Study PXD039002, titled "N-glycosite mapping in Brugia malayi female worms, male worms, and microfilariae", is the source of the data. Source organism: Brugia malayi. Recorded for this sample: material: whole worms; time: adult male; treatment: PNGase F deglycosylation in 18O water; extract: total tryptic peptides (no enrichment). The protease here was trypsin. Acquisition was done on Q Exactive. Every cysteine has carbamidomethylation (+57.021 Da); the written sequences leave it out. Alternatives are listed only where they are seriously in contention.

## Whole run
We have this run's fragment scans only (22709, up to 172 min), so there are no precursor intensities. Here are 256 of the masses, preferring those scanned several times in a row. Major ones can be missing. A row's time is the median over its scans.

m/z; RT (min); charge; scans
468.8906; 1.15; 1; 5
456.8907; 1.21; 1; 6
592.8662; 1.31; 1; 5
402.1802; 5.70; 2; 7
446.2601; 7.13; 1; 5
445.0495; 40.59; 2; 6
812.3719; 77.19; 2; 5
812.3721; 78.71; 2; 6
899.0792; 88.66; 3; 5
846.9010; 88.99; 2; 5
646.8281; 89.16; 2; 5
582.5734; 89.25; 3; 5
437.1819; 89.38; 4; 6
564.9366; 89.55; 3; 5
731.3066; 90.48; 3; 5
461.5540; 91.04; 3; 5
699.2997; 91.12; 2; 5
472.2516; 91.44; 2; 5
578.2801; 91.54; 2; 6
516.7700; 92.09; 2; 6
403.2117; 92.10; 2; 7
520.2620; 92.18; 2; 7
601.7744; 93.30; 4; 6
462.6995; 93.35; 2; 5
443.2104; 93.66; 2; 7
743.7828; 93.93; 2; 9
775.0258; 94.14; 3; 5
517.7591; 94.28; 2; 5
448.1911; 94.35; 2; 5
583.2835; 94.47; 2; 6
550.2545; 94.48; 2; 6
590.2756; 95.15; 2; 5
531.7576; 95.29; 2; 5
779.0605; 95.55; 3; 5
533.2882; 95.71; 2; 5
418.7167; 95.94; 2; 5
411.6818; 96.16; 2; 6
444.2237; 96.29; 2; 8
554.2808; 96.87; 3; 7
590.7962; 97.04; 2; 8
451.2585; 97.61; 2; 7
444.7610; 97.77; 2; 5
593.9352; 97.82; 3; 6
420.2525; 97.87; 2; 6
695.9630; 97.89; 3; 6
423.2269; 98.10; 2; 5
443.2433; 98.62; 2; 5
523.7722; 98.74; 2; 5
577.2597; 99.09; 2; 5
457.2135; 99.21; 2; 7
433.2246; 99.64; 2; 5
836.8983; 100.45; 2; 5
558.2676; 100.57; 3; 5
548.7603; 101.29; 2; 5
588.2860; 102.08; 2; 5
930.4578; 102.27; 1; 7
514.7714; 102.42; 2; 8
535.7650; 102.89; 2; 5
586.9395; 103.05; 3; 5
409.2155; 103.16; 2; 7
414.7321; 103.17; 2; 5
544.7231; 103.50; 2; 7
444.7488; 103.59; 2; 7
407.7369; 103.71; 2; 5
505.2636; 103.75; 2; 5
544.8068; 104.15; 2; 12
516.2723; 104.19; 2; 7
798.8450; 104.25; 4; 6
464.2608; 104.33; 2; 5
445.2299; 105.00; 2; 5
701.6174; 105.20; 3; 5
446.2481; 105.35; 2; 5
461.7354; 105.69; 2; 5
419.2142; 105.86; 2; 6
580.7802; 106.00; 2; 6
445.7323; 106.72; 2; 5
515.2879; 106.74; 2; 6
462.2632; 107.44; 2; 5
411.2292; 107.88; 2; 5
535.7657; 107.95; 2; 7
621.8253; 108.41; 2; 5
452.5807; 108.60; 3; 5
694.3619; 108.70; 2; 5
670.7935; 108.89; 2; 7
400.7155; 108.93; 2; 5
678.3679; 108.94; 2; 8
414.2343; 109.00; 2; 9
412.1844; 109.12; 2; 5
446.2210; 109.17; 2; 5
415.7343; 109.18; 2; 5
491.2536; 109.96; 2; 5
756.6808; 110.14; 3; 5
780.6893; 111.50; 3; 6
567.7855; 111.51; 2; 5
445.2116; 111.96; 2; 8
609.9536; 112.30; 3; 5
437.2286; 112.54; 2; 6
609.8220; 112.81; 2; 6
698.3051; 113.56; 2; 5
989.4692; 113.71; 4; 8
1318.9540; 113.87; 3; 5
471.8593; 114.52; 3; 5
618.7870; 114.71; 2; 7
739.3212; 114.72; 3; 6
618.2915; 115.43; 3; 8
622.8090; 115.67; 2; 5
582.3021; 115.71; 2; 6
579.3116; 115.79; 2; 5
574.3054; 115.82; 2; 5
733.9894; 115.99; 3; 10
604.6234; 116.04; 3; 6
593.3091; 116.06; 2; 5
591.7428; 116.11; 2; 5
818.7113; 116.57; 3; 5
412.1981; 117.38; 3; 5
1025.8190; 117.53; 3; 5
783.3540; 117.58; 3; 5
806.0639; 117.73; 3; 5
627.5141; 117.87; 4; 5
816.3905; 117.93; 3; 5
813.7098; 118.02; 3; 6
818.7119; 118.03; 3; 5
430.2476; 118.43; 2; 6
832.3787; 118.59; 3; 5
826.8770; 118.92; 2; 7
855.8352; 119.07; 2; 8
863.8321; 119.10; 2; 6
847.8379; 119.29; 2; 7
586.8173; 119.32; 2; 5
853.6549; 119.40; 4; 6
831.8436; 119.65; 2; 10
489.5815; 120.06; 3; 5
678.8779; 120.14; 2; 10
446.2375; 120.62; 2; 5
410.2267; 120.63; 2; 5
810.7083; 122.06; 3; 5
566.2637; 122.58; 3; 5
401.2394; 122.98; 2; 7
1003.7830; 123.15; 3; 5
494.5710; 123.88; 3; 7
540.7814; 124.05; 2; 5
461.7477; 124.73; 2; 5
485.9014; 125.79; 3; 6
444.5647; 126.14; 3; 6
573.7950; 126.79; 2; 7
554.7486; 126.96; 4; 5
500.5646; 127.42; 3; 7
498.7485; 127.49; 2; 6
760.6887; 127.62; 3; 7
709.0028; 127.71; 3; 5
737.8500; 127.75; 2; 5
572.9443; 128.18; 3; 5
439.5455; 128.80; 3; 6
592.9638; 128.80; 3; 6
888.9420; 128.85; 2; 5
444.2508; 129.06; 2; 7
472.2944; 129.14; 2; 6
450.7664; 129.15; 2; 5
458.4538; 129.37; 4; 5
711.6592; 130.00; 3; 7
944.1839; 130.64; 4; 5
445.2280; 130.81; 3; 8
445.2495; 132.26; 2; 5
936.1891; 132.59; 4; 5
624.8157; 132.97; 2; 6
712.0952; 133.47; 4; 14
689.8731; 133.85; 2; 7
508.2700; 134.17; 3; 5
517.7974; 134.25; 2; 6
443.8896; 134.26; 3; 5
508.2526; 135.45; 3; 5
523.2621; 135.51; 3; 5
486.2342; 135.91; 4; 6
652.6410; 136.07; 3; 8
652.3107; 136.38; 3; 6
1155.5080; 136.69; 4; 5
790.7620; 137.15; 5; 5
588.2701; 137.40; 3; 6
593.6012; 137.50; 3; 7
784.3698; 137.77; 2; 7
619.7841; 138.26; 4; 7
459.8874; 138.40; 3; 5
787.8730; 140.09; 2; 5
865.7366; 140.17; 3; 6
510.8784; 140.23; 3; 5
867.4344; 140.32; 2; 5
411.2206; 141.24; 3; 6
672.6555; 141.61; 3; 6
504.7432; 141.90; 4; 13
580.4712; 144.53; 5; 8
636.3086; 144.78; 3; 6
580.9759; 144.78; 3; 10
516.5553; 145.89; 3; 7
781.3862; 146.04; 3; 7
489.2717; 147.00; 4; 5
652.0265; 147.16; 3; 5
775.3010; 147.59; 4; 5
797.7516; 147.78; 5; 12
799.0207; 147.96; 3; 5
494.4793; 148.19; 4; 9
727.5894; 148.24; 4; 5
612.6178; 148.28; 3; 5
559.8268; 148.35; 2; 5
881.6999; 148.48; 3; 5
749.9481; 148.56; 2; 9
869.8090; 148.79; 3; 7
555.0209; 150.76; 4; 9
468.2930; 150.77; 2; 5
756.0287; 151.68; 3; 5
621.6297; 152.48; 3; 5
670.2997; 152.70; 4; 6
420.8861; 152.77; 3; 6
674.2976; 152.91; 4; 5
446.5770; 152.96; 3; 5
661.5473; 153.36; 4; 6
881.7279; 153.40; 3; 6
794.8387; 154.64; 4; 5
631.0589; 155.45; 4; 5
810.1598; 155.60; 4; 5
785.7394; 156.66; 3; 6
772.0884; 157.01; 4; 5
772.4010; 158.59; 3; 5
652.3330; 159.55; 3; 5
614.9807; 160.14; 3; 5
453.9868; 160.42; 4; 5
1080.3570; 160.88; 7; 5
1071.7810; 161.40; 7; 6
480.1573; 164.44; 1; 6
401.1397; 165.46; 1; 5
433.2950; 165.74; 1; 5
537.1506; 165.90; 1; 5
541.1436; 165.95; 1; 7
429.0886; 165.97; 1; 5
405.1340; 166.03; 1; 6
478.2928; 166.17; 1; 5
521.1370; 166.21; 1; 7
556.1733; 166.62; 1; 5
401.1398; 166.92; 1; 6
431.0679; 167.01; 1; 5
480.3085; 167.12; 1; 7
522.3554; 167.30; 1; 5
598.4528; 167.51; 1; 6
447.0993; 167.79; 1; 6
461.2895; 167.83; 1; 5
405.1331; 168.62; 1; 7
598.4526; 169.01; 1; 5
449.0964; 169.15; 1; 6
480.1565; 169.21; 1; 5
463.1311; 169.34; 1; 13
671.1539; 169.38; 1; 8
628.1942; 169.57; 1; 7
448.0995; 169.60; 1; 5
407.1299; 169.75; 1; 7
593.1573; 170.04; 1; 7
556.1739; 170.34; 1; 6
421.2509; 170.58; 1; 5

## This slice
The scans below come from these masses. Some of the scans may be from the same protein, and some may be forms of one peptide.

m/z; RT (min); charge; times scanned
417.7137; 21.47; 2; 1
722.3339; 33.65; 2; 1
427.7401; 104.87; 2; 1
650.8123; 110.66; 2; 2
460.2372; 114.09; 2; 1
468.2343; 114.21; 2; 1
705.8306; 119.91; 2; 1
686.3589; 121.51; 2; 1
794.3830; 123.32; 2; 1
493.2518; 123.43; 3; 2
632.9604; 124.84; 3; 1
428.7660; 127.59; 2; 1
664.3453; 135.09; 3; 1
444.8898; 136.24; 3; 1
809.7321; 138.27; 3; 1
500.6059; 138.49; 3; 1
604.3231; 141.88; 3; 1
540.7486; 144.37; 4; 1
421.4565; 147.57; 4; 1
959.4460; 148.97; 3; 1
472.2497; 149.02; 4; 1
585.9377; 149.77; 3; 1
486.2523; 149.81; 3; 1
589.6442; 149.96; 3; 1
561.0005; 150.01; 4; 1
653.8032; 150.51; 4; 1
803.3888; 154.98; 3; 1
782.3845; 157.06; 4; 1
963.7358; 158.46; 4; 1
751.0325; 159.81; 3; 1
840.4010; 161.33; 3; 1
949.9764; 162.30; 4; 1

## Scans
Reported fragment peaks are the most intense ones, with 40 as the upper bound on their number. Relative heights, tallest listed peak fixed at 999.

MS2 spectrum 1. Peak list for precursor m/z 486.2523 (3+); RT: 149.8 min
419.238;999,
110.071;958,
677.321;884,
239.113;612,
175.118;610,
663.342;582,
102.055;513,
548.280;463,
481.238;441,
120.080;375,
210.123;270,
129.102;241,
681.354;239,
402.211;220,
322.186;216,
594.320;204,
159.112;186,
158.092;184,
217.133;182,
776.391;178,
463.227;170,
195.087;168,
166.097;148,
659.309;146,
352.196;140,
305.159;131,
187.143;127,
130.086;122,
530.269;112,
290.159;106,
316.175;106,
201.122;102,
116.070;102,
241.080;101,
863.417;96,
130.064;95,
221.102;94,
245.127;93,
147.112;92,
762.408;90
First choice: HTIELSVEEPFR [99%]
Source protein: BMA-SAX-7, isoform i (Bma-sax-7, A0A1I9G775)
Assigned peaks: 102.055 = E immonium, 110.071 = H immonium, 120.080 = F immonium, 158.092 = y1-NH3+, 175.118 = y1+, 201.122 = int(LS), 210.123 = y3++, 217.133 = int(PF-CO), 221.102 = b2-H2O+, 239.113 = b2+, 245.127 = int(PF), 305.159 = y2-NH3+, 322.186 = y2+, 352.196 = b3+, 402.211 = y3-NH3+, 419.238 = y3+, 463.227 = b4-H2O+, 481.238 = b4+, 530.269 = y4-H2O+, 548.280 = y4+, 594.320 = b5+, 659.309 = y5-H2O+, 663.342 = b6-H2O+, 677.321 = y5+, 681.354 = b6+, 762.408 = b7-H2O+, 776.391 = y6+, 863.417 = y7+

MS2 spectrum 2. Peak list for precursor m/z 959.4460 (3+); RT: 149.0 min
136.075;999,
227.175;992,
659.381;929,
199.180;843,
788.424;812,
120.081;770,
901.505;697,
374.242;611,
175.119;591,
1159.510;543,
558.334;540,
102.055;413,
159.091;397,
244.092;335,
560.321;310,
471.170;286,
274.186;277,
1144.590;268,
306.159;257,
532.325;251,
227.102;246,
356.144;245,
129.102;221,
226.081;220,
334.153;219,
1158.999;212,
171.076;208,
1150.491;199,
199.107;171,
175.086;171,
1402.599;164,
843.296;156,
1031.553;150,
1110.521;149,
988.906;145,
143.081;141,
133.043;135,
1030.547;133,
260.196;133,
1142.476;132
First choice: IIFWPEEDENESNENELETGNIVR [99%]
Source protein: BMA-SAX-7, isoform i (Bma-sax-7, A0A1I9G775)
Assigned peaks: 102.055 = E immonium, 120.081 = F immonium, 159.091 = W immonium, 175.119 = y1+, 199.107 = int(PE-CO), 199.180 = a2+, 226.081 = int(EN-H2O), 227.102 = int(PE), 227.175 = b2+, 244.092 = int(EN), 274.186 = y2+, 306.159 = int(FW-CO), 334.153 = int(FW), 356.144 = int(PEE), 374.242 = b3+, 471.170 = int(PEED), 532.325 = a4+, 558.334 = y5+, 560.321 = b4+, 659.381 = y6+, 788.424 = y7+, 901.505 = y8+, 1030.547 = y9+, 1031.553 = y9+ isotope, 1144.590 = y10+, 1150.491 = y20-NH3++, 1158.999 = y20++, 1159.510 = y20++ isotope, 1402.599 = b11+

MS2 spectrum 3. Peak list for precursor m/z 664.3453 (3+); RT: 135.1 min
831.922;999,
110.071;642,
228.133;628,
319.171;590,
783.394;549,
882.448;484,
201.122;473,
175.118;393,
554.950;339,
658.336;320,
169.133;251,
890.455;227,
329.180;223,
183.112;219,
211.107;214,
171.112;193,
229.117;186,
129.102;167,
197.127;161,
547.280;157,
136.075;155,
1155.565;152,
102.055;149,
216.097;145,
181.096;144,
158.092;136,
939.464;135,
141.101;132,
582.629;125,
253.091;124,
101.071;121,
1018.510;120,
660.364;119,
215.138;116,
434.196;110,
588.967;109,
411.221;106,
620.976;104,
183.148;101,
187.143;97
First choice: INTPPVVDHQTEIIDSGR [99%]
Source protein: Bm11058 (Bm11058, A0A0K0IQH3)
Assigned peaks: 101.071 = Q immonium, 102.055 = E immonium, 110.071 = H immonium, 158.092 = y1-NH3+, 169.133 = int(PV-CO), 175.118 = y1+, 197.127 = int(PV), 201.122 = int(ID-CO), 211.107 = b2-NH3+, 216.097 = int(NT), 228.133 = b2+, 229.117 = int(ID), 253.091 = int(DH), 319.171 = y3+, 329.180 = b3+, 411.221 = int(PVVD), 434.196 = y4+, 547.280 = y5+, 554.950 = y15+++, 658.336 = precursor-H2O+++, 660.364 = y6+, 783.394 = y14++, 831.922 = y15++, 882.448 = y16++, 890.455 = y8+, 939.464 = y17++, 1018.510 = y9+, 1155.565 = y10+

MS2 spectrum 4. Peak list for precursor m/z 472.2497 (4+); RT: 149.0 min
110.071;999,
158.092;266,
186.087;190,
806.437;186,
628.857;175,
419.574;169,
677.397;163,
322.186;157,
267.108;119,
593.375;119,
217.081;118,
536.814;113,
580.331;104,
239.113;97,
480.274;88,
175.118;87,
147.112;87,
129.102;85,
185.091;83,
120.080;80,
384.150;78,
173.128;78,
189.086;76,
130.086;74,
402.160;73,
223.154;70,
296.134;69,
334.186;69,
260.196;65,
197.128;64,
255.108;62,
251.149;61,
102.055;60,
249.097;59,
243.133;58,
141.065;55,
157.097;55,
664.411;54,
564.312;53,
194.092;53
First choice: NASEIDPSIASHAPVHIK [99%]
Source protein: Coatomer subunit delta (bma-copd-1, A0A0K0J4R9)
Assigned peaks: 102.055 = E immonium, 110.071 = H immonium, 129.102 = y1-H2O+, 130.086 = y1-NH3+, 147.112 = y1+, 157.097 = int(PS-CO), 158.092 = a2+, 185.091 = int(PS), 186.087 = b2+, 189.086 = int(SE-CO), 197.128 = int(PV), 217.081 = int(SE), 223.154 = int(HI-CO), 243.133 = int(EI), 251.149 = int(HI), 255.108 = b3-H2O+, 260.196 = y2+, 296.134 = int(ASH), 334.186 = int(PVH), 384.150 = b4-H2O+, 402.160 = b4+, 419.574 = y12+++, 480.274 = y9++, 536.814 = y10++, 580.331 = y11++, 593.375 = y5+, 628.857 = y12++, 664.411 = y6+

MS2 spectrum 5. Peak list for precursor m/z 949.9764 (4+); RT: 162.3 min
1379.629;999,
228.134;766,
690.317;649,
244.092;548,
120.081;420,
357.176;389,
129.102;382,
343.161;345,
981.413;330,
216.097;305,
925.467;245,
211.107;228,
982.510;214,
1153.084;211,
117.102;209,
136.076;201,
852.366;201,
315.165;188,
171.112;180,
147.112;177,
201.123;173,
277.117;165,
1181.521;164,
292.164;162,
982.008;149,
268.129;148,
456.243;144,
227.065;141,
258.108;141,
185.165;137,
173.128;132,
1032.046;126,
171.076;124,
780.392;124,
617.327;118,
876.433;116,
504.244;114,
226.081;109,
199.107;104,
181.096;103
First choice: VQEFIYKPSNTEVTNVLVQDIPTSIENDDDFVK [90%]
Source protein: BMA-CPNA-1, isoform a; BMA-CPNA-1, isoform c (bma-cpna-1, A0A0K0JBK3)
Assigned peaks: 120.081 = F immonium, 129.102 = y1-H2O+, 136.076 = Y immonium, 147.112 = y1+, 171.112 = int(PT-CO), 173.128 = int(VT-CO), 181.096 = int(PT-H2O), 199.107 = int(PT), 201.123 = int(VT), 211.107 = b2-NH3+, 216.097 = int(NT), 228.134 = b2+, 244.092 = int(QD), 258.108 = int(QE), 277.117 = int(EF), 292.164 = int(YK), 315.165 = int(VTN), 343.161 = int(VQD), 357.176 = b3+, 456.243 = int(LVQD), 504.244 = b4+, 617.327 = b5+, 690.317 = y12++, 780.392 = b6+, 852.366 = y7+, 925.467 = b16++, 981.413 = y8+, 982.008 = b17++, 982.510 = b17++ isotope, 1153.084 = b20++, 1181.521 = y10+, 1379.629 = y12+

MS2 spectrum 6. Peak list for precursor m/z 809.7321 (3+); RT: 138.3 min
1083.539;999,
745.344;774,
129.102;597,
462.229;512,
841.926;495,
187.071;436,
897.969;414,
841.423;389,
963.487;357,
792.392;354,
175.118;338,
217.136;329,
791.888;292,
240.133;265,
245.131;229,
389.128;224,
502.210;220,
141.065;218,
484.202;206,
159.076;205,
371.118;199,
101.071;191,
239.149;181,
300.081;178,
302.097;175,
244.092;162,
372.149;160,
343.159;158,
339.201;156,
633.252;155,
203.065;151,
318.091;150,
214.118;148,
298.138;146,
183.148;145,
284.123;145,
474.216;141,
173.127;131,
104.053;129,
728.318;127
First choice: ADDSLMIVNEQKPLQPADSAER [99%]
Source protein: Uncharacterized protein (Bm10242, A0A4E9F7U7)
Assigned peaks: 101.071 = Q immonium, 104.053 = M immonium, 159.076 = a2+, 175.118 = y1+, 187.071 = b2+, 203.065 = int(DS), 214.118 = int(VN), 217.136 = int(LM-CO), 244.092 = int(NE), 245.131 = int(LM), 284.123 = int(PAD), 300.081 = int(DDS-H2O), 302.097 = b3+, 318.091 = int(DDS), 339.201 = int(PLQ), 343.159 = int(VNE), 371.118 = b4-H2O+, 372.149 = int(NEQ), 389.128 = b4+, 462.229 = y4+, 474.216 = a5+, 484.202 = b5-H2O+, 502.210 = b5+, 633.252 = b6+, 728.318 = b7-H2O+, 745.344 = y7+, 791.888 = y14++, 792.392 = y14++ isotope, 841.423 = y15++, 841.926 = b15++, 897.969 = y16++, 963.487 = y17++, 1083.539 = y10+

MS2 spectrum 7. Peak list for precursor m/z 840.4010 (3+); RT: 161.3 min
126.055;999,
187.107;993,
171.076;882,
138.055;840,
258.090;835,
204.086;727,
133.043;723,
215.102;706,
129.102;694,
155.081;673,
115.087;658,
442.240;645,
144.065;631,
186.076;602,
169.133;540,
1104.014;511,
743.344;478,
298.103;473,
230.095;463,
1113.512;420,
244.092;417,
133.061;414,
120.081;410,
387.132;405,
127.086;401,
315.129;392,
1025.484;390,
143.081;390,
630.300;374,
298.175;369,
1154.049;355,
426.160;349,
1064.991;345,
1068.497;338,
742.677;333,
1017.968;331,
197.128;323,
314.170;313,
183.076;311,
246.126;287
First choice: DVVATNFFDGFKDTAAEACTAIR [60%]; none of these [40%]
Source protein: BMA-SELD-1, isoform c (bma-seld-1, A0A0K0JNN8), if the peptide is right
Assigned peaks: 120.081 = F immonium, 133.043 = C(cam) immonium, 187.107 = a2+, 215.102 = b2+, 314.170 = b3+

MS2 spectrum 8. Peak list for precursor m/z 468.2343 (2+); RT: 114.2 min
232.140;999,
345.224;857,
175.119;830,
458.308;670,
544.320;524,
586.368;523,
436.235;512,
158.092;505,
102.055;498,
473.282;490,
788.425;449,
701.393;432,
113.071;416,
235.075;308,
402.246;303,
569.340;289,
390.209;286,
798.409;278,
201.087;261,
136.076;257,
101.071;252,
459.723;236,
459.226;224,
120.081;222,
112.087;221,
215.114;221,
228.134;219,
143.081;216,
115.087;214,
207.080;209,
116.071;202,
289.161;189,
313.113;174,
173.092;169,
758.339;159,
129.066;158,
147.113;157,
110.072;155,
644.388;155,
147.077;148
First choice: M[Oxidation]SDQIIGR [99%]
Source protein: Heat shock factor binding protein 1, putative (Bm1_07370, A8NQ42)
Assigned peaks: 101.071 = Q immonium, 112.087 = R-NH3 immonium, 158.092 = y1-NH3+, 175.119 = y1+, 207.080 = a2+, 215.114 = y2-NH3+, 232.140 = y2+, 235.075 = b2+, 345.224 = y3+, 436.235 = precursor-CH4SO++, 458.308 = y4+, 459.226 = precursor-H2O++, 459.723 = precursor-NH3++, 569.340 = y5-NH3+, 586.368 = y5+, 701.393 = y6+, 788.425 = y7+

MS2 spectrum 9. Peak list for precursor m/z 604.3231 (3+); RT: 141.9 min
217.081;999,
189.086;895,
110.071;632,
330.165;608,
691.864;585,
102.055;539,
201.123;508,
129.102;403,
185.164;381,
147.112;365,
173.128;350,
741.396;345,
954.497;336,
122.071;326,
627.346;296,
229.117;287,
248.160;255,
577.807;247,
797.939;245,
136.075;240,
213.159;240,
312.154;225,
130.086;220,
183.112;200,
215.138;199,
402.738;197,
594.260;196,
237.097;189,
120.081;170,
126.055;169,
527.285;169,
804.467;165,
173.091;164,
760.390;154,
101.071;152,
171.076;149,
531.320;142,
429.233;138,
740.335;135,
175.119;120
First choice: SELVEVTVGNDHAVLTK [99%]
Source protein: Bm11058 (Bm11058, A0A0K0IQH3)
Assigned peaks: 102.055 = E immonium, 110.071 = H immonium, 129.102 = y1-H2O+, 130.086 = y1-NH3+, 147.112 = y1+, 173.128 = int(VT-CO), 183.112 = int(VT-H2O), 185.164 = int(LV-CO), 189.086 = a2+, 201.123 = int(VT), 213.159 = int(LV), 215.138 = int(LT), 217.081 = b2+, 229.117 = int(VE), 248.160 = y2+, 312.154 = b3-H2O+, 330.165 = b3+, 429.233 = b4+, 527.285 = y10++, 577.807 = y11++, 627.346 = y12++, 691.864 = y13++, 741.396 = y14++, 797.939 = y15++, 954.497 = y9+

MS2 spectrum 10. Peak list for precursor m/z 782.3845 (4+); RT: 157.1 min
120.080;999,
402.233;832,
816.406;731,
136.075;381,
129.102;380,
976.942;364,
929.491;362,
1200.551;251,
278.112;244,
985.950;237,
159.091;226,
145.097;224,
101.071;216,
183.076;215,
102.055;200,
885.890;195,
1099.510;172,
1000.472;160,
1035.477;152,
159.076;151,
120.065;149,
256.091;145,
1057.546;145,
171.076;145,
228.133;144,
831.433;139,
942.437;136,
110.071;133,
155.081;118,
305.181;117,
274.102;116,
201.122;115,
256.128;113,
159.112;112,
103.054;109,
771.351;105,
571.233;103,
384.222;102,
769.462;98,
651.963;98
First choice: KVGDDEWGIAEPKDDDLSVQIGDLEPGTK [90%]
Source protein: BMA-SAX-7, isoform i (Bma-sax-7, A0A1I9G775)
Assigned peaks: 101.071 = Q immonium, 102.055 = E immonium, 129.102 = y1-H2O+, 155.081 = int(PG), 159.076 = int(GT), 159.091 = W immonium, 201.122 = int(LS), 228.133 = int(VQ), 256.128 = int(PGT), 305.181 = y3+, 384.222 = y4-H2O+, 402.233 = y4+, 571.233 = int(PKDDD), 816.406 = y8+, 885.890 = b16++, 929.491 = y9+, 942.437 = b17++, 976.942 = b18-H2O++, 985.950 = b18++, 1000.472 = b9+, 1035.477 = b19++, 1057.546 = y10+, 1099.510 = b20++, 1200.551 = b11+

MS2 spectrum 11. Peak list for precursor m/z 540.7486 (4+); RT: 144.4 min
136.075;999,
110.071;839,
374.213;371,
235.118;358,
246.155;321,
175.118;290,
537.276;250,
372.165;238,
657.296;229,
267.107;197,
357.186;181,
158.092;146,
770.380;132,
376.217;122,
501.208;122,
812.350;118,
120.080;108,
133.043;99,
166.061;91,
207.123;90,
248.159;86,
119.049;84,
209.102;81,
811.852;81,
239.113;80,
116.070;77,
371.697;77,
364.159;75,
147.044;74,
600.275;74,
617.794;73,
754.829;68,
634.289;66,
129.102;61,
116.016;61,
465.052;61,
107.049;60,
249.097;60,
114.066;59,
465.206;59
First choice: YAHEVGIPHETCNNYQAR with an M+1 precursor [99%]
Source protein: cathepsin X (CPZ-1, Q6E7B0)
Assigned peaks: 110.071 = H immonium, 133.043 = C(cam) immonium, 136.075 = Y immonium, 158.092 = y1-NH3+, 175.118 = y1+, 207.123 = int(PH-CO), 209.102 = int(AH), 235.118 = int(PH), 239.113 = int(HE-CO), 246.155 = y2+, 249.097 = int(HE-H2O), 267.107 = int(HE), 357.186 = y3-NH3+, 364.159 = int(PHE), 372.165 = b3+, 374.213 = y3+, 465.206 = int(PHET), 501.208 = b4+, 537.276 = y4+, 600.275 = b5+, 617.794 = b11++, 634.289 = y5-NH3+, 657.296 = b6+, 754.829 = b13++, 770.380 = b7+, 811.852 = b14++, 812.350 = b14++ isotope

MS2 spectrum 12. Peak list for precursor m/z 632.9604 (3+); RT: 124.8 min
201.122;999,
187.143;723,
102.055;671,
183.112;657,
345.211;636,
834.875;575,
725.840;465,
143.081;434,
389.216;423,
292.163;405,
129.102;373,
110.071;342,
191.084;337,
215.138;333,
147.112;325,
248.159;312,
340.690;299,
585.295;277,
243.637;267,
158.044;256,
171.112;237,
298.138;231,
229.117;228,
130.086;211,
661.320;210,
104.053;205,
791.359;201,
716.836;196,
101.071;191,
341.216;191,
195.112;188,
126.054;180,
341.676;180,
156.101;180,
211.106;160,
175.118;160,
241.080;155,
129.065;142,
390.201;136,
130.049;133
First choice: EVSMEQENEHEPIPTK [90%]
Source protein: Bm11058 (Bm11058, A0A0K0IQH3)
Assigned peaks: 101.071 = Q immonium, 102.055 = a1+, 104.053 = M immonium, 110.071 = H immonium, 129.102 = y1-H2O+, 130.086 = y1-NH3+, 147.112 = y1+, 201.122 = a2+, 211.106 = b2-H2O+, 229.117 = b2+, 248.159 = y2+, 298.138 = b3-H2O+, 345.211 = y3+, 661.320 = y11++, 716.836 = y12-H2O++, 725.840 = y12++, 791.359 = y13++, 834.875 = y14++

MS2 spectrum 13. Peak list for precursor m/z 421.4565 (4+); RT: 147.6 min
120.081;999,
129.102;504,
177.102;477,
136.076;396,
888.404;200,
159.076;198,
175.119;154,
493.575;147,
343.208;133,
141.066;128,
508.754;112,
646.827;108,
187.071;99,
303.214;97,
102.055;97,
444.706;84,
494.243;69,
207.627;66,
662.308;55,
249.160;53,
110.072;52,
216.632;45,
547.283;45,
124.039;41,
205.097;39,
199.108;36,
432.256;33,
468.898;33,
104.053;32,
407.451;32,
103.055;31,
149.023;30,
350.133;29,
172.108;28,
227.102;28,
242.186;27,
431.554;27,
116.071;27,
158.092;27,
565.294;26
First choice: GFGEYIKPEDDEKR [99%]
Source protein: BMA-SAX-7, isoform i (Bma-sax-7, A0A1I9G775)
Assigned peaks: 102.055 = E immonium, 120.081 = F immonium, 136.076 = Y immonium, 158.092 = y1-NH3+, 159.076 = int(GE-CO), 175.119 = y1+, 177.102 = a2+, 187.071 = int(GE), 199.108 = int(PE-CO), 205.097 = b2+, 207.627 = y3-H2O++, 216.632 = y3++, 227.102 = int(PE), 242.186 = int(IK), 303.214 = y2+, 350.133 = int(GEY), 431.554 = y10+++, 432.256 = y3+, 444.706 = y7++, 493.575 = y12+++, 508.754 = y8++, 547.283 = y4+, 565.294 = y9++, 646.827 = y10++, 662.308 = y5+, 888.404 = y7+

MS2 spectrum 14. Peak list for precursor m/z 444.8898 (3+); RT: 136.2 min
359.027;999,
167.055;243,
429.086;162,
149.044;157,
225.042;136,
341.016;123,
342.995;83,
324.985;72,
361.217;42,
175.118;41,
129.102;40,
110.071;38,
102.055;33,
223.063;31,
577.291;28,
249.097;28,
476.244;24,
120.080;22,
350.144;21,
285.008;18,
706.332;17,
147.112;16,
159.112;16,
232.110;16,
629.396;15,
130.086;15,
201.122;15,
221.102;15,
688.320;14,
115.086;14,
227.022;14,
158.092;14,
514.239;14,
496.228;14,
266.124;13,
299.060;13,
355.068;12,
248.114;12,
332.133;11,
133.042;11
First choice: QHTFIETDSVR [90%]
Source protein: Coatomer subunit delta (bma-copd-1, A0A0K0J4R9)
Assigned peaks: 102.055 = E immonium, 110.071 = H immonium, 120.080 = F immonium, 158.092 = y1-NH3+, 175.118 = y1+, 248.114 = b2-H2O+, 249.097 = b2-NH3+, 266.124 = b2+, 350.144 = b3-NH3+, 361.217 = y3+, 476.244 = y4+, 496.228 = b4-H2O+, 514.239 = b4+, 577.291 = y5+, 688.320 = y6-H2O+, 706.332 = y6+

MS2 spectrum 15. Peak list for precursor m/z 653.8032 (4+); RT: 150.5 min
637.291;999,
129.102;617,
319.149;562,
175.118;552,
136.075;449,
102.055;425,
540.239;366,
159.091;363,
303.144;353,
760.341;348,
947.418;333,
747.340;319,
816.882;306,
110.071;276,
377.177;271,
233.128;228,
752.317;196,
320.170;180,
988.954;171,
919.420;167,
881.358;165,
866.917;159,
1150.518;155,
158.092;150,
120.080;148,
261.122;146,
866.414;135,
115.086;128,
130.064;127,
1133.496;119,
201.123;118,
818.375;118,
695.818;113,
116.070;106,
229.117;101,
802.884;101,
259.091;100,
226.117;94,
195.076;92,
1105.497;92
First choice: YRPAGSDAEWKEEIVEDPYSDR [99%]
Source protein: BMA-SAX-7, isoform i (Bma-sax-7, A0A1I9G775)
Assigned peaks: 102.055 = E immonium, 136.075 = Y immonium, 158.092 = y1-NH3+, 159.091 = W immonium, 175.118 = y1+, 201.123 = int(VE-CO), 226.117 = int(PAG), 229.117 = int(VE), 233.128 = int(PY-CO), 259.091 = int(EE), 261.122 = int(PY), 303.144 = b2-NH3+, 319.149 = y5++, 320.170 = b2+, 377.177 = y3+, 540.239 = y4+, 637.291 = y5+, 695.818 = b12++, 747.340 = b7+, 752.317 = y6+, 760.341 = b13++, 816.882 = b14++, 818.375 = b8+, 866.414 = b15++, 866.917 = b15++ isotope, 881.358 = y7+, 919.420 = a9+, 947.418 = b9+, 1105.497 = a10+, 1133.496 = b10+

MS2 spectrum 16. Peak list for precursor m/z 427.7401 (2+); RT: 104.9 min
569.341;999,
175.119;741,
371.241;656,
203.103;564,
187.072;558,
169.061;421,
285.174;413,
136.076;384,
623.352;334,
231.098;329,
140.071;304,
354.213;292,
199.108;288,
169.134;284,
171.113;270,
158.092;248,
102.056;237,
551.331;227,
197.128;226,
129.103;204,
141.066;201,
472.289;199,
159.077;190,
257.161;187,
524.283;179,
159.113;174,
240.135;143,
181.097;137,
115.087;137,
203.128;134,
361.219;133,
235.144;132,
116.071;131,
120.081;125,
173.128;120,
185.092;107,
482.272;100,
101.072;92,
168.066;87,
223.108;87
First choice: EGVPTPVR [99%]
Source protein: BMA-SAX-7, isoform i (Bma-sax-7, A0A1I9G775)
Assigned peaks: 102.056 = a1+, 158.092 = y1-NH3+, 159.077 = a2+, 169.061 = b2-H2O+, 169.134 = int(VP-CO), 171.113 = int(PT-CO), 175.119 = y1+, 181.097 = int(PT-H2O), 187.072 = b2+, 197.128 = int(VP), 199.108 = int(PT), 257.161 = y2-NH3+, 285.174 = y5++, 354.213 = y3-NH3+, 371.241 = y3+, 472.289 = y4+, 551.331 = y5-H2O+, 569.341 = y5+

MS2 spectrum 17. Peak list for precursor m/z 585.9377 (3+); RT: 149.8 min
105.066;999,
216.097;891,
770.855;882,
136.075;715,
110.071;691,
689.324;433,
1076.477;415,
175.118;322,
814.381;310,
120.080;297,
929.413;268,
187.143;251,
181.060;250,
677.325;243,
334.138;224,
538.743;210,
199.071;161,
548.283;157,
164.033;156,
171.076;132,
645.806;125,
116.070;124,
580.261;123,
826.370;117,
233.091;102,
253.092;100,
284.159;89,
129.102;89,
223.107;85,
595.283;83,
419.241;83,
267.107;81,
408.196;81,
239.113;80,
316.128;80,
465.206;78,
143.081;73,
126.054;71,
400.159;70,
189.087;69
First choice: SQYSTIFDHEEMLR [99%]
Source protein: Exportin-2 (bma-xpo-2, A0A0J9XM89)
Assigned peaks: 110.071 = H immonium, 120.080 = F immonium, 136.075 = Y immonium, 171.076 = int(ST-H2O), 175.118 = y1+, 189.087 = int(ST), 199.071 = b2-NH3+, 216.097 = b2+, 239.113 = int(HE-CO), 253.092 = int(DH), 267.107 = int(HE), 400.159 = int(FDH), 419.241 = y3+, 465.206 = y7++, 538.743 = y8++, 548.283 = y4+, 580.261 = precursor-NH3+++, 595.283 = y9++, 645.806 = y10++, 677.325 = y5+, 689.324 = y11++, 770.855 = y12++, 814.381 = y6+, 826.370 = y13-NH3++, 929.413 = y7+, 1076.477 = y8+

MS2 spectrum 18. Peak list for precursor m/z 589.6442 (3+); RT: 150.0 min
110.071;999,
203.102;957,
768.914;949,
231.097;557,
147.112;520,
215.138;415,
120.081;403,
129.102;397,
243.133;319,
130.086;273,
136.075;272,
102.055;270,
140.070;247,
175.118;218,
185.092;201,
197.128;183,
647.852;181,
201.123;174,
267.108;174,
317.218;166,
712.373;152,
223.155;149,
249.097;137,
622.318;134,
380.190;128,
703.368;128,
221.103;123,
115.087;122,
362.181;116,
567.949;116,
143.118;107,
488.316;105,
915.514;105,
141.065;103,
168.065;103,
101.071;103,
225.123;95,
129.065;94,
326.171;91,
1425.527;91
First choice: TELEIEHIEQIDGLK [90%]
Source protein: Bm2207 (Bm2207, A0A0I9N4Y7)
Assigned peaks: 101.071 = Q immonium, 102.055 = E immonium, 110.071 = H immonium, 129.102 = y1-H2O+, 130.086 = y1-NH3+, 147.112 = y1+, 203.102 = a2+, 215.138 = int(EL-CO), 225.123 = int(EL-H2O), 231.097 = b2+, 243.133 = int(EL), 249.097 = int(EH-H2O), 267.108 = int(EH), 317.218 = y3+, 326.171 = b3-H2O+, 362.181 = int(IEH-H2O), 380.190 = int(IEH), 647.852 = y11++, 703.368 = y12-H2O++, 712.373 = y12++, 768.914 = y13++, 915.514 = y8+

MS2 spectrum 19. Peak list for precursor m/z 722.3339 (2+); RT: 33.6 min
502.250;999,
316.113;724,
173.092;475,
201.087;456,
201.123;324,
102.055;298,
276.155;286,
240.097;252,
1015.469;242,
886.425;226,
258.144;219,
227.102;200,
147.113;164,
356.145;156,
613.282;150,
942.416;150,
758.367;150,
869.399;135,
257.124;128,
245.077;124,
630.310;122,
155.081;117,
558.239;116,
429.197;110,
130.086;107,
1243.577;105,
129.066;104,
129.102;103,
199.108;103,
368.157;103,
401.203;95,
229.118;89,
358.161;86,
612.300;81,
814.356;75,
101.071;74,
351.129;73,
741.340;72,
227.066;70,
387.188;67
First choice: AEDLEQQQPEEK [99%]
Source protein: Bm4962 (Bm4962, A0A0K0JGX1)
Assigned peaks: 101.071 = Q immonium, 102.055 = E immonium, 129.102 = y1-H2O+, 130.086 = y1-NH3+, 147.113 = y1+, 173.092 = a2+, 199.108 = int(PE-CO), 201.087 = b2+, 201.123 = int(DL-CO), 227.066 = int(ED-H2O), 227.102 = int(PE), 229.118 = int(DL), 245.077 = int(ED), 257.124 = int(QQ), 258.144 = y2-H2O+, 276.155 = y2+, 316.113 = b3+, 356.145 = int(PEE), 358.161 = int(EDL), 387.188 = y3-H2O+, 401.203 = a4+, 429.197 = b4+, 502.250 = y4+, 558.239 = b5+, 612.300 = y5-H2O+, 613.282 = y5-NH3+, 630.310 = y5+, 741.340 = y6-NH3+, 758.367 = y6+, 814.356 = b7+, 869.399 = y7-NH3+, 886.425 = y7+, 942.416 = b8+, 1015.469 = y8+, 1243.577 = y10+

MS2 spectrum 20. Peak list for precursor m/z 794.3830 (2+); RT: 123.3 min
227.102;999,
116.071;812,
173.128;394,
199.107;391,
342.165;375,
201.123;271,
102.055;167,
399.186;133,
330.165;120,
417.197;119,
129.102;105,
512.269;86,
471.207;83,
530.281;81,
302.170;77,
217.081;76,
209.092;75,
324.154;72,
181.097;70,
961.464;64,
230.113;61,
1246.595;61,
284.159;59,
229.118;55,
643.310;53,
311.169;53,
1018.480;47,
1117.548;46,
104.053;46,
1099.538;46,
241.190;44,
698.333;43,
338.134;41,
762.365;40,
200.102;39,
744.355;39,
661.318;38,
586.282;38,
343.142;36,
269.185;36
First choice: SITDLMTQAGVEPEP [99%]
Source protein: Heat shock factor binding protein 1, putative (Bm1_07370, A8NQ42)
Assigned peaks: 102.055 = E immonium, 104.053 = M immonium, 116.071 = y1+, 173.128 = a2+, 200.102 = int(QA), 201.123 = b2+, 217.081 = int(TD), 227.102 = y2-H2O+, 229.118 = int(DL), 230.113 = int(TQ), 284.159 = b3-H2O+, 302.170 = b3+, 324.154 = y3-H2O+, 330.165 = int(ITD), 342.165 = y3+, 399.186 = b4-H2O+, 417.197 = b4+, 471.207 = y4+, 512.269 = b5-H2O+, 530.281 = b5+, 643.310 = b6-H2O+, 661.318 = b6+, 698.333 = y7+, 744.355 = b7-H2O+, 762.365 = b7+, 961.464 = b9+, 1018.480 = b10+, 1099.538 = b11-H2O+, 1117.548 = b11+, 1246.595 = b12+

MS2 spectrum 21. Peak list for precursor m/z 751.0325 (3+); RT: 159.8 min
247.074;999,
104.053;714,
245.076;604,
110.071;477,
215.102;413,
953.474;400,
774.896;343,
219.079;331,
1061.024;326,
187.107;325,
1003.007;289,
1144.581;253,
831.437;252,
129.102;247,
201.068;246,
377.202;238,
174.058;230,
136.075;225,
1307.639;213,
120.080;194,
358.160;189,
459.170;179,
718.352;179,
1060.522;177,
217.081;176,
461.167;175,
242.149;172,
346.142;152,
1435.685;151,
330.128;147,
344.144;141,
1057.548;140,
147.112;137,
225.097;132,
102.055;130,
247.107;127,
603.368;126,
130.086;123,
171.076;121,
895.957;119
First choice: MDVDEIIQYSTESHLITEK [99%]
Source protein: Coatomer subunit delta (bma-copd-1, A0A0K0J4R9)
Assigned peaks: 102.055 = E immonium, 104.053 = M immonium, 110.071 = H immonium, 129.102 = y1-H2O+, 130.086 = y1-NH3+, 136.075 = Y immonium, 147.112 = y1+, 187.107 = int(DV-CO), 215.102 = int(DV), 217.081 = int(ES), 219.079 = a2+, 225.097 = int(SH), 242.149 = int(IQ), 245.076 = int(DE), 247.074 = b2+, 330.128 = int(DVD), 344.144 = int(VDE), 346.142 = b3+, 358.160 = int(DEI), 377.202 = y3+, 459.170 = int(DVDE), 461.167 = b4+, 603.368 = y5+, 718.352 = y12++, 774.896 = y13++, 831.437 = y14++, 895.957 = y15++, 953.474 = y16++, 1003.007 = y17++, 1057.548 = y9+, 1060.522 = y18++, 1061.024 = y18++ isotope, 1144.581 = y10+, 1307.639 = y11+

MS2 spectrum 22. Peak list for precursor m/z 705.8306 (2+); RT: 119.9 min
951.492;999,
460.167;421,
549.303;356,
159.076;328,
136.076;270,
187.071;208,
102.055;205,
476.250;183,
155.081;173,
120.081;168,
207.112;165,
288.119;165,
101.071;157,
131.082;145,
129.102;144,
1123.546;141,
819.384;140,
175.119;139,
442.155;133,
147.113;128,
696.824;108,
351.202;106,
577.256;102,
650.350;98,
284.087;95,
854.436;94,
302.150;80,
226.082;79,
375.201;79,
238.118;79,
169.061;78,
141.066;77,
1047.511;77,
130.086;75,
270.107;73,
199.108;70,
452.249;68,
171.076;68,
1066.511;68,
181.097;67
First choice: TGEGDPGFTPTGFK [99%]
Source protein: BMA-SAX-7, isoform i (Bma-sax-7, A0A1I9G775)
Assigned peaks: 102.055 = E immonium, 120.081 = F immonium, 129.102 = y1-H2O+, 130.086 = y1-NH3+, 131.082 = a2+, 141.066 = b2-H2O+, 147.113 = y1+, 155.081 = int(PG), 159.076 = b2+, 169.061 = int(GE-H2O), 181.097 = int(TP-H2O), 187.071 = int(GE), 199.108 = int(TP), 270.107 = b3-H2O+, 288.119 = b3+, 302.150 = int(PGF), 351.202 = y3+, 442.155 = b5-H2O+, 452.249 = y4+, 460.167 = b5+, 476.250 = y9++, 549.303 = y5+, 650.350 = y6+, 696.824 = precursor-H2O++, 854.436 = y8+, 951.492 = y9+, 1066.511 = y10+, 1123.546 = y11+

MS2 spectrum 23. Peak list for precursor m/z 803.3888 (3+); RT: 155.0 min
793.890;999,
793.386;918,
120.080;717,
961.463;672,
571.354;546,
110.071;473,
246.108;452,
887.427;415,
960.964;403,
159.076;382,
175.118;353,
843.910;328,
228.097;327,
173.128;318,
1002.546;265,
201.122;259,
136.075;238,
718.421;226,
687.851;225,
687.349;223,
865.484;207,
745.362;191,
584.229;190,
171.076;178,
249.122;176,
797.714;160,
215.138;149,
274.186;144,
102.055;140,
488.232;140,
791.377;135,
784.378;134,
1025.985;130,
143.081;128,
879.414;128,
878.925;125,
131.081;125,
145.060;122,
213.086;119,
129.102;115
First choice: TGSLEFSTPN[Deamidated]GQADHFFPVTVR [99%]
Source protein: Coatomer subunit delta (bma-copd-1, A0A0K0J4R9)
Assigned peaks: 102.055 = E immonium, 110.071 = H immonium, 120.080 = F immonium, 131.081 = a2+, 145.060 = int(GS), 159.076 = b2+, 173.128 = int(SL-CO), 175.118 = y1+, 201.122 = int(SL), 213.086 = int(PN[Deamidated]), 228.097 = b3-H2O+, 246.108 = b3+, 274.186 = y2+, 488.232 = b5+, 571.354 = y5+, 584.229 = int(PN[Deamidated]GQAD), 687.349 = y12++, 687.851 = y12++ isotope, 718.421 = y6+, 784.378 = y14-H2O++, 793.386 = y14++, 793.890 = y14++ isotope, 797.714 = precursor-NH3+++, 843.910 = y15++, 865.484 = y7+, 887.427 = y16++, 960.964 = y17++, 961.463 = y17++ isotope, 1002.546 = y8+

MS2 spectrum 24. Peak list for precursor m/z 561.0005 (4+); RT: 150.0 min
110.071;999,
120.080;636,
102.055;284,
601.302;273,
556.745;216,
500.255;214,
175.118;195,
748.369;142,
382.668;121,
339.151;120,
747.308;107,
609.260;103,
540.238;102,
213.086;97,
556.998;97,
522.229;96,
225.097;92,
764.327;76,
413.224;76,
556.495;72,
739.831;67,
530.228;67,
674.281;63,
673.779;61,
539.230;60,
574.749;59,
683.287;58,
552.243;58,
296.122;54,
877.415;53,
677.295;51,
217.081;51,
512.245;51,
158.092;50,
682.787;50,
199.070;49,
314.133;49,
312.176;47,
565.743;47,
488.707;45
First choice: HSDSLHSPDTASEEFTSTHR [99%]
Source protein: Bm11058 (Bm11058, A0A0K0IQH3)
Assigned peaks: 102.055 = E immonium, 110.071 = H immonium, 120.080 = F immonium, 158.092 = y1-NH3+, 175.118 = y1+, 199.070 = int(DT-H2O), 213.086 = int(PD), 217.081 = int(DT), 225.097 = b2+, 296.122 = int(PDT-H2O), 312.176 = y2+, 314.133 = int(PDT), 339.151 = b6++, 382.668 = b7++, 413.224 = y3+, 488.707 = b9++, 500.255 = y4+, 512.245 = a5+, 522.229 = y14+++, 530.228 = b10-H2O++, 539.230 = b10++, 540.238 = b5+, 556.495 = precursor-H2O++++, 556.745 = precursor-NH3++++, 556.998 = precursor-NH3++++ isotope, 565.743 = b11-H2O++, 574.749 = b11++, 601.302 = y5+, 609.260 = b12-H2O++, 673.779 = b13-H2O++, 674.281 = b13-H2O++ isotope, 677.295 = b6+, 682.787 = b13++, 683.287 = b13++ isotope, 747.308 = b14++, 748.369 = y6+, 764.327 = b7+, 877.415 = y7+

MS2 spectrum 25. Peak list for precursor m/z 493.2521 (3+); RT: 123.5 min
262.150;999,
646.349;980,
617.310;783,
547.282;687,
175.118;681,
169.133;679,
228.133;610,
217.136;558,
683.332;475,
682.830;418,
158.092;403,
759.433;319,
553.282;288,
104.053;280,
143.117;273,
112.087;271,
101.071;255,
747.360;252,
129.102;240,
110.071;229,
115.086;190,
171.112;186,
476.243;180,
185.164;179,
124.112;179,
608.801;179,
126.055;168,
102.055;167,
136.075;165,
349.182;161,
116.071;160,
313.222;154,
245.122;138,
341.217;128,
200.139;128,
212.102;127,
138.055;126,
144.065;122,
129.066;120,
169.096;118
First choice: IMQTTRPATESSR [99%]
Source protein: Bm4962 (Bm4962, A0A0K0JGX1)
Assigned peaks: 101.071 = Q immonium, 102.055 = E immonium, 104.053 = M immonium, 112.087 = R-NH3 immonium, 158.092 = y1-NH3+, 169.096 = int(PA), 175.118 = y1+, 217.136 = a2+, 245.122 = y2-NH3+, 262.150 = y2+, 349.182 = y3+, 553.282 = y10++, 608.801 = b11++, 617.310 = y11++, 682.830 = y12++, 683.332 = y12++ isotope, 747.360 = y7+

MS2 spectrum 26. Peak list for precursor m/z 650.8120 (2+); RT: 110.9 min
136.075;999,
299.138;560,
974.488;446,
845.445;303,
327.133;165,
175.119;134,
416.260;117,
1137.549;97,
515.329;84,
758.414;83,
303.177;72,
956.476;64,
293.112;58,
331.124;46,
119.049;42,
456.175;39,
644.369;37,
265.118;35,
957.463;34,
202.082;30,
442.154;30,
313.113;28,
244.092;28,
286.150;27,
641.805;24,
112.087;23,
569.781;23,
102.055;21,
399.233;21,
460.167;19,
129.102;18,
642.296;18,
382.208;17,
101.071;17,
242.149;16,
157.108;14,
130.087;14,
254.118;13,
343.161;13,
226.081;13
First choice: YYESNEVLQR [99%]
Source protein: Bm4962 (Bm4962, A0A0K0JGX1)
Assigned peaks: 101.071 = Q immonium, 102.055 = E immonium, 112.087 = R-NH3 immonium, 136.075 = Y immonium, 157.108 = y1-H2O+, 175.119 = y1+, 202.082 = int(SN), 226.081 = int(NE-H2O), 242.149 = int(LQ), 244.092 = int(NE), 265.118 = int(YE-CO), 286.150 = y2-NH3+, 293.112 = int(YE), 299.138 = a2+, 303.177 = y2+, 313.113 = int(ESN-H2O), 327.133 = b2+, 331.124 = int(ESN), 343.161 = int(NEV), 399.233 = y3-NH3+, 416.260 = y3+, 456.175 = b3+, 460.167 = int(ESNE), 515.329 = y4+, 641.805 = precursor-H2O++, 642.296 = precursor-NH3++, 644.369 = y5+, 758.414 = y6+, 845.445 = y7+, 956.476 = y8-H2O+, 957.463 = y8-NH3+, 974.488 = y8+, 1137.549 = y9+

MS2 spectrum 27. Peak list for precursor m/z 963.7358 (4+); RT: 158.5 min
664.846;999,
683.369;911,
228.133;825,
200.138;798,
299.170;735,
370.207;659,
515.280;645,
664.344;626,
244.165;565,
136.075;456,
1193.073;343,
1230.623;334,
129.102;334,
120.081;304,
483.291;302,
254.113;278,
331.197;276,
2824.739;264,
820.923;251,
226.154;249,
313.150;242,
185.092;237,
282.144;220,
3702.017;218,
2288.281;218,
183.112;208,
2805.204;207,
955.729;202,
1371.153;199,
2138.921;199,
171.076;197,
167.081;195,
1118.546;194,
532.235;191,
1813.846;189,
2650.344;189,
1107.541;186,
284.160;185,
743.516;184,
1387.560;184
First choice: NLAAIVETTTVENIATNDRGEPQSPPSYSLPAPSSPK [90%]
Source protein: Bm4962 (Bm4962, A0A0K0JGX1)
Assigned peaks: 129.102 = y1-H2O+, 136.075 = Y immonium, 167.081 = int(SP-H2O), 185.092 = int(SP), 200.138 = a2+, 226.154 = y2-H2O+, 228.133 = b2+, 244.165 = y2+, 282.144 = b3-NH3+, 299.170 = b3+, 313.150 = int(PQS), 331.197 = y3+, 370.207 = b4+, 483.291 = b5+, 515.280 = y5+, 532.235 = int(PPSYS), 664.344 = y13++, 664.846 = y13++ isotope, 683.369 = y7+, 1230.623 = y12+

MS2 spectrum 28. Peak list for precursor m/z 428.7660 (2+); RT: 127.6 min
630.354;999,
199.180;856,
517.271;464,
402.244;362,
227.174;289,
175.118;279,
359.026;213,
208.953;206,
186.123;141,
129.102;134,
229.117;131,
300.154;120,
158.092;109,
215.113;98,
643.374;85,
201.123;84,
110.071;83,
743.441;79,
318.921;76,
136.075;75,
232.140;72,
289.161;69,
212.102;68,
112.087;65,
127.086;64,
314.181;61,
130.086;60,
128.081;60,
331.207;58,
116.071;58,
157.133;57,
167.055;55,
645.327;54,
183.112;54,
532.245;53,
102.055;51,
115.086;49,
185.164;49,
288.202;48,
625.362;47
First choice: LIIDAVGR [99%]
Source protein: BMA-SAX-7, isoform i (Bma-sax-7, A0A1I9G775)
Assigned peaks: 112.087 = R-NH3 immonium, 158.092 = y1-NH3+, 175.118 = y1+, 199.180 = a2+, 201.123 = int(ID-CO), 215.113 = y2-NH3+, 227.174 = b2+, 229.117 = int(ID), 232.140 = y2+, 300.154 = int(IDA), 314.181 = y3-NH3+, 331.207 = y3+, 402.244 = y4+, 517.271 = y5+, 630.354 = y6+, 743.441 = y7+

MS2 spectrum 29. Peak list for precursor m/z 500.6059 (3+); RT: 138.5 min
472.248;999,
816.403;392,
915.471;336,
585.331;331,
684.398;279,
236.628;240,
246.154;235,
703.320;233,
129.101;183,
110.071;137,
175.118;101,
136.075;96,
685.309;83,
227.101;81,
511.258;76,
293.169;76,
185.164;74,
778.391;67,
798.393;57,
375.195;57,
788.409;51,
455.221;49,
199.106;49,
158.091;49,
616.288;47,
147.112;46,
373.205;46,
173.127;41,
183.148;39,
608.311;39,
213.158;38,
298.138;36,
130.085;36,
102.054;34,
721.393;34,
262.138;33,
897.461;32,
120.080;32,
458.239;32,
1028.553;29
First choice: KVGESDSIVLPEAR [99%]
Source protein: Heat shock factor binding protein 1, putative (Bm1_07370, A8NQ42)
Assigned peaks: 102.054 = E immonium, 158.091 = y1-NH3+, 175.118 = y1+, 185.164 = int(IV-CO), 199.106 = b4-NH3++, 213.158 = int(IV), 227.101 = int(PE), 236.628 = y4++, 246.154 = y2+, 293.169 = y5++, 298.138 = int(PEA), 375.195 = y3+, 455.221 = y4-NH3+, 458.239 = b9++, 472.248 = y4+, 585.331 = y5+, 608.311 = y11++, 616.288 = b6+, 684.398 = y6+, 685.309 = b7-H2O+, 703.320 = b7+, 788.409 = a8+, 798.393 = b8-H2O+, 816.403 = b8+, 897.461 = b9-H2O+, 915.471 = b9+, 1028.553 = b10+
Apparently also in the isolation window: RPQEPIYLEPEK (3+), giving 147.112 = y1+, 373.205 = y3+, 511.258 = b4+, 721.393 = b6+, 778.391 = y6+

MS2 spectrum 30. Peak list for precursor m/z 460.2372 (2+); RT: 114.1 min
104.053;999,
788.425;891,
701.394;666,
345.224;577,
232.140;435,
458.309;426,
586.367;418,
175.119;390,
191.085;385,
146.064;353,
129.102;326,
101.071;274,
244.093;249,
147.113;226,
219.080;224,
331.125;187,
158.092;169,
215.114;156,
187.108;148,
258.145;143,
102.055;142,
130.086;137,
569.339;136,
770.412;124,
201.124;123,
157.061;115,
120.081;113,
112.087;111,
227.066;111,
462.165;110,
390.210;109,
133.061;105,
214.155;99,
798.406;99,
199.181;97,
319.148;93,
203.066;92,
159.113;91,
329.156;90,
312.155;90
Relative to scan 8, the neutral mass is about 15.99 Da lighter. Recurring here: that scan's y1+, y2+, y3+, y4+, y5+, y6+ and y7+. Moved by the same mass: that scan's b2+ to 219.080.
First choice: MSDQIIGR [99%]
Source protein: Heat shock factor binding protein 1, putative (Bm1_07370, A8NQ42)
Assigned peaks: 101.071 = Q immonium, 104.053 = M immonium, 112.087 = R-NH3 immonium, 158.092 = y1-NH3+, 175.119 = y1+, 191.085 = a2+, 203.066 = int(SD), 215.114 = y2-NH3+, 219.080 = b2+, 232.140 = y2+, 244.093 = int(DQ), 331.125 = int(SDQ), 345.224 = y3+, 458.309 = y4+, 462.165 = b4+, 569.339 = y5-NH3+, 586.367 = y5+, 701.394 = y6+, 770.412 = y7-H2O+, 788.425 = y7+

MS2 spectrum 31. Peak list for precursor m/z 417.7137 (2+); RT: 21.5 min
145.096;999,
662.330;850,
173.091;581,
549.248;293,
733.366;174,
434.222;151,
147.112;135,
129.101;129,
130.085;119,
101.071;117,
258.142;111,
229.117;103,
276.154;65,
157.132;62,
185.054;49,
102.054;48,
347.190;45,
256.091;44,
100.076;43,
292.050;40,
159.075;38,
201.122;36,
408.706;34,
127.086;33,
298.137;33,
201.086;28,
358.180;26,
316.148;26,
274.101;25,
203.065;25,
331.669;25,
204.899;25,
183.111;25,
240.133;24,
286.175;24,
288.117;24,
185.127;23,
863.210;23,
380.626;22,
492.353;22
First choice: TALDSAEK [99%]
Source protein: BMA-SAX-7, isoform i (Bma-sax-7, A0A1I9G775)
Assigned peaks: 102.054 = E immonium, 129.101 = y1-H2O+, 130.085 = y1-NH3+, 145.096 = a2+, 147.112 = y1+, 157.132 = int(AL-CO), 159.075 = int(SA), 173.091 = b2+, 185.054 = int(DS-H2O), 185.127 = int(AL), 201.086 = int(AE), 201.122 = int(LD-CO), 203.065 = int(DS), 229.117 = int(LD), 256.091 = int(DSA-H2O), 258.142 = y2-H2O+, 274.101 = int(DSA), 276.154 = y2+, 286.175 = b3+, 288.117 = int(SAE), 298.137 = int(LDS-H2O), 316.148 = int(LDS), 331.669 = y6++, 347.190 = y3+, 358.180 = y7-H2O++, 408.706 = precursor-H2O++, 434.222 = y4+, 549.248 = y5+, 662.330 = y6+, 733.366 = y7+

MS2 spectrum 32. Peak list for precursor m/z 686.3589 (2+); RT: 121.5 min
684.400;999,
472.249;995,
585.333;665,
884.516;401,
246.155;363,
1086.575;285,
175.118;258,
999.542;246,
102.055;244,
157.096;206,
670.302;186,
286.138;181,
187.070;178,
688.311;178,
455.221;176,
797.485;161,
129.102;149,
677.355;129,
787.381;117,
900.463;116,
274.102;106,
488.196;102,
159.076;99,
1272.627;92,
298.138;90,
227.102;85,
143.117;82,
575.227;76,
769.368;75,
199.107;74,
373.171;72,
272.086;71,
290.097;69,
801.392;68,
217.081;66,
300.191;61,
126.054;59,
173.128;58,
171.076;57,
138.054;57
Against scan 29, the neutral mass is about 128.09 Da lighter. Recurring here: scan 29's y1+, y2+, y4+, y5+ and y6+. Shifted by that mass: scan 29's b6+ to 488.196 (b5+ here), b7+ to 575.227 (b6+ here), b8+ to 688.311 (b7+ here), b9+ to 787.381 (b8+ here), b10+ to 900.463 (b9+ here).
First choice: VGESDSIVLPEAR [99%]
Source protein: Heat shock factor binding protein 1, putative (Bm1_07370, A8NQ42)
Assigned peaks: 102.055 = E immonium, 129.102 = a2+, 157.096 = b2+, 159.076 = int(GE-CO), 175.118 = y1+, 187.070 = int(GE), 199.107 = int(PE-CO), 217.081 = int(ES), 227.102 = int(PE), 246.155 = y2+, 272.086 = int(SDS-H2O), 274.102 = int(GES), 286.138 = b3+, 290.097 = int(SDS), 298.138 = int(PEA), 300.191 = int(SIV), 373.171 = b4+, 455.221 = y4-NH3+, 472.249 = y4+, 488.196 = b5+, 575.227 = b6+, 585.333 = y5+, 670.302 = b7-H2O+, 677.355 = precursor-H2O++, 684.400 = y6+, 688.311 = b7+, 769.368 = b8-H2O+, 787.381 = b8+, 797.485 = y7+, 884.516 = y8+, 900.463 = b9+, 999.542 = y9+, 1086.575 = y10+, 1272.627 = y12+

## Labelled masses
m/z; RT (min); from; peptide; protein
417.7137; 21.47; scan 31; TALDSAEK; Bma-sax-7
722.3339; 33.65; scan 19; AEDLEQQQPEEK; Bm4962 (A0A0K0JGX1)
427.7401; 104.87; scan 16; EGVPTPVR; Bma-sax-7
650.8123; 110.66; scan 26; YYESNEVLQR; Bm4962 (A0A0K0JGX1)
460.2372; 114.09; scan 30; MSDQIIGR; Heat shock factor binding protein 1, putative (A8NQ42)
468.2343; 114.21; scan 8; M[Oxidation]SDQIIGR; Heat shock factor binding protein 1, putative (A8NQ42)
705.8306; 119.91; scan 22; TGEGDPGFTPTGFK; Bma-sax-7
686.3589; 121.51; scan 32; VGESDSIVLPEAR; Heat shock factor binding protein 1, putative (A8NQ42)
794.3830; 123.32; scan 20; SITDLMTQAGVEPEP; Heat shock factor binding protein 1, putative (A8NQ42)
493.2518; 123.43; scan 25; IMQTTRPATESSR; Bm4962 (A0A0K0JGX1)
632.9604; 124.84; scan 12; EVSMEQENEHEPIPTK; Bm11058 (A0A0K0IQH3)
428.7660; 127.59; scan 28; LIIDAVGR; Bma-sax-7
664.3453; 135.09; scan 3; INTPPVVDHQTEIIDSGR; Bm11058 (A0A0K0IQH3)
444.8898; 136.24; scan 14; QHTFIETDSVR; bma-copd-1
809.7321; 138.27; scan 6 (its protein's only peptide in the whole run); ADDSLMIVNEQKPLQPADSAER; Uncharacterized protein (A0A4E9F7U7) (rests on one peptide)
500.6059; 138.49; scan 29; KVGESDSIVLPEAR; Heat shock factor binding protein 1, putative (A8NQ42)
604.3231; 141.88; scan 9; SELVEVTVGNDHAVLTK; Bm11058 (A0A0K0IQH3)
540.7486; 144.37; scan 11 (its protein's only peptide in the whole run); YAHEVGIPHETCNNYQAR with an M+1 precursor; CPZ-1 (rests on one peptide)
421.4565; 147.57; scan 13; GFGEYIKPEDDEKR; Bma-sax-7
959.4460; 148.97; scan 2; IIFWPEEDENESNENELETGNIVR; Bma-sax-7
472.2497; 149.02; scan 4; NASEIDPSIASHAPVHIK; bma-copd-1
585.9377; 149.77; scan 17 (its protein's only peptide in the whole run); SQYSTIFDHEEMLR; bma-xpo-2 (rests on one peptide)
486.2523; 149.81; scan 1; HTIELSVEEPFR; Bma-sax-7
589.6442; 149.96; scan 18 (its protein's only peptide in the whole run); TELEIEHIEQIDGLK; Bm2207 (A0A0I9N4Y7) (rests on one peptide)
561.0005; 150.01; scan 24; HSDSLHSPDTASEEFTSTHR; Bm11058 (A0A0K0IQH3)
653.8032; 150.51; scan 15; YRPAGSDAEWKEEIVEDPYSDR; Bma-sax-7
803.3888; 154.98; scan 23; TGSLEFSTPN[Deamidated]GQADHFFPVTVR; bma-copd-1
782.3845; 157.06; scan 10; KVGDDEWGIAEPKDDDLSVQIGDLEPGTK; Bma-sax-7
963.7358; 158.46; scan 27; NLAAIVETTTVENIATNDRGEPQSPPSYSLPAPSSPK; Bm4962 (A0A0K0JGX1)
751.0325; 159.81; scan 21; MDVDEIIQYSTESHLITEK; bma-copd-1
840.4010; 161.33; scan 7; DVVATNFFDGFKDTAAEACTAIR (uncertain); bma-seld-1, if the peptide is right
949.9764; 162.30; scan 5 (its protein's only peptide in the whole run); VQEFIYKPSNTEVTNVLVQDIPTSIENDDDFVK; bma-cpna-1 (rests on one peptide)

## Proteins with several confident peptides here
- Scans 1, 2, 10, 13, 15, 16, 22, 28 and 31: 9 peptides of BMA-SAX-7, isoform i (Bma-sax-7, A0A1I9G775). These scans cover residues 355-362, 471-478, 645-678, 704-717, 747-770, 843-850, 1002-1030 and 1121-1134 of its 1192 residues.
- Scans 3, 9, 12 and 24: 4 peptides of Bm11058 (Bm11058, A0A0K0IQH3). These scans cover residues 137-207 of its 269 residues.
- Scans 4, 14, 21 and 23: 4 peptides of Coatomer subunit delta (bma-copd-1, A0A0K0J4R9). These scans cover residues 49-59, 265-282, 455-476 and 494-512 of its 516 residues.
- Scans 8, 20, 29, 30 and 32: 4 peptides of Heat shock factor binding protein 1, putative (Bm1_07370, A8NQ42). These scans cover residues 19-32, 59-66 and 80-94 of its 94 residues.
- Scans 19, 25, 26 and 27: 4 peptides of Bm4962 (Bm4962, A0A0K0JGX1). These scans cover residues 4-52 and 226-248 of its 255 residues.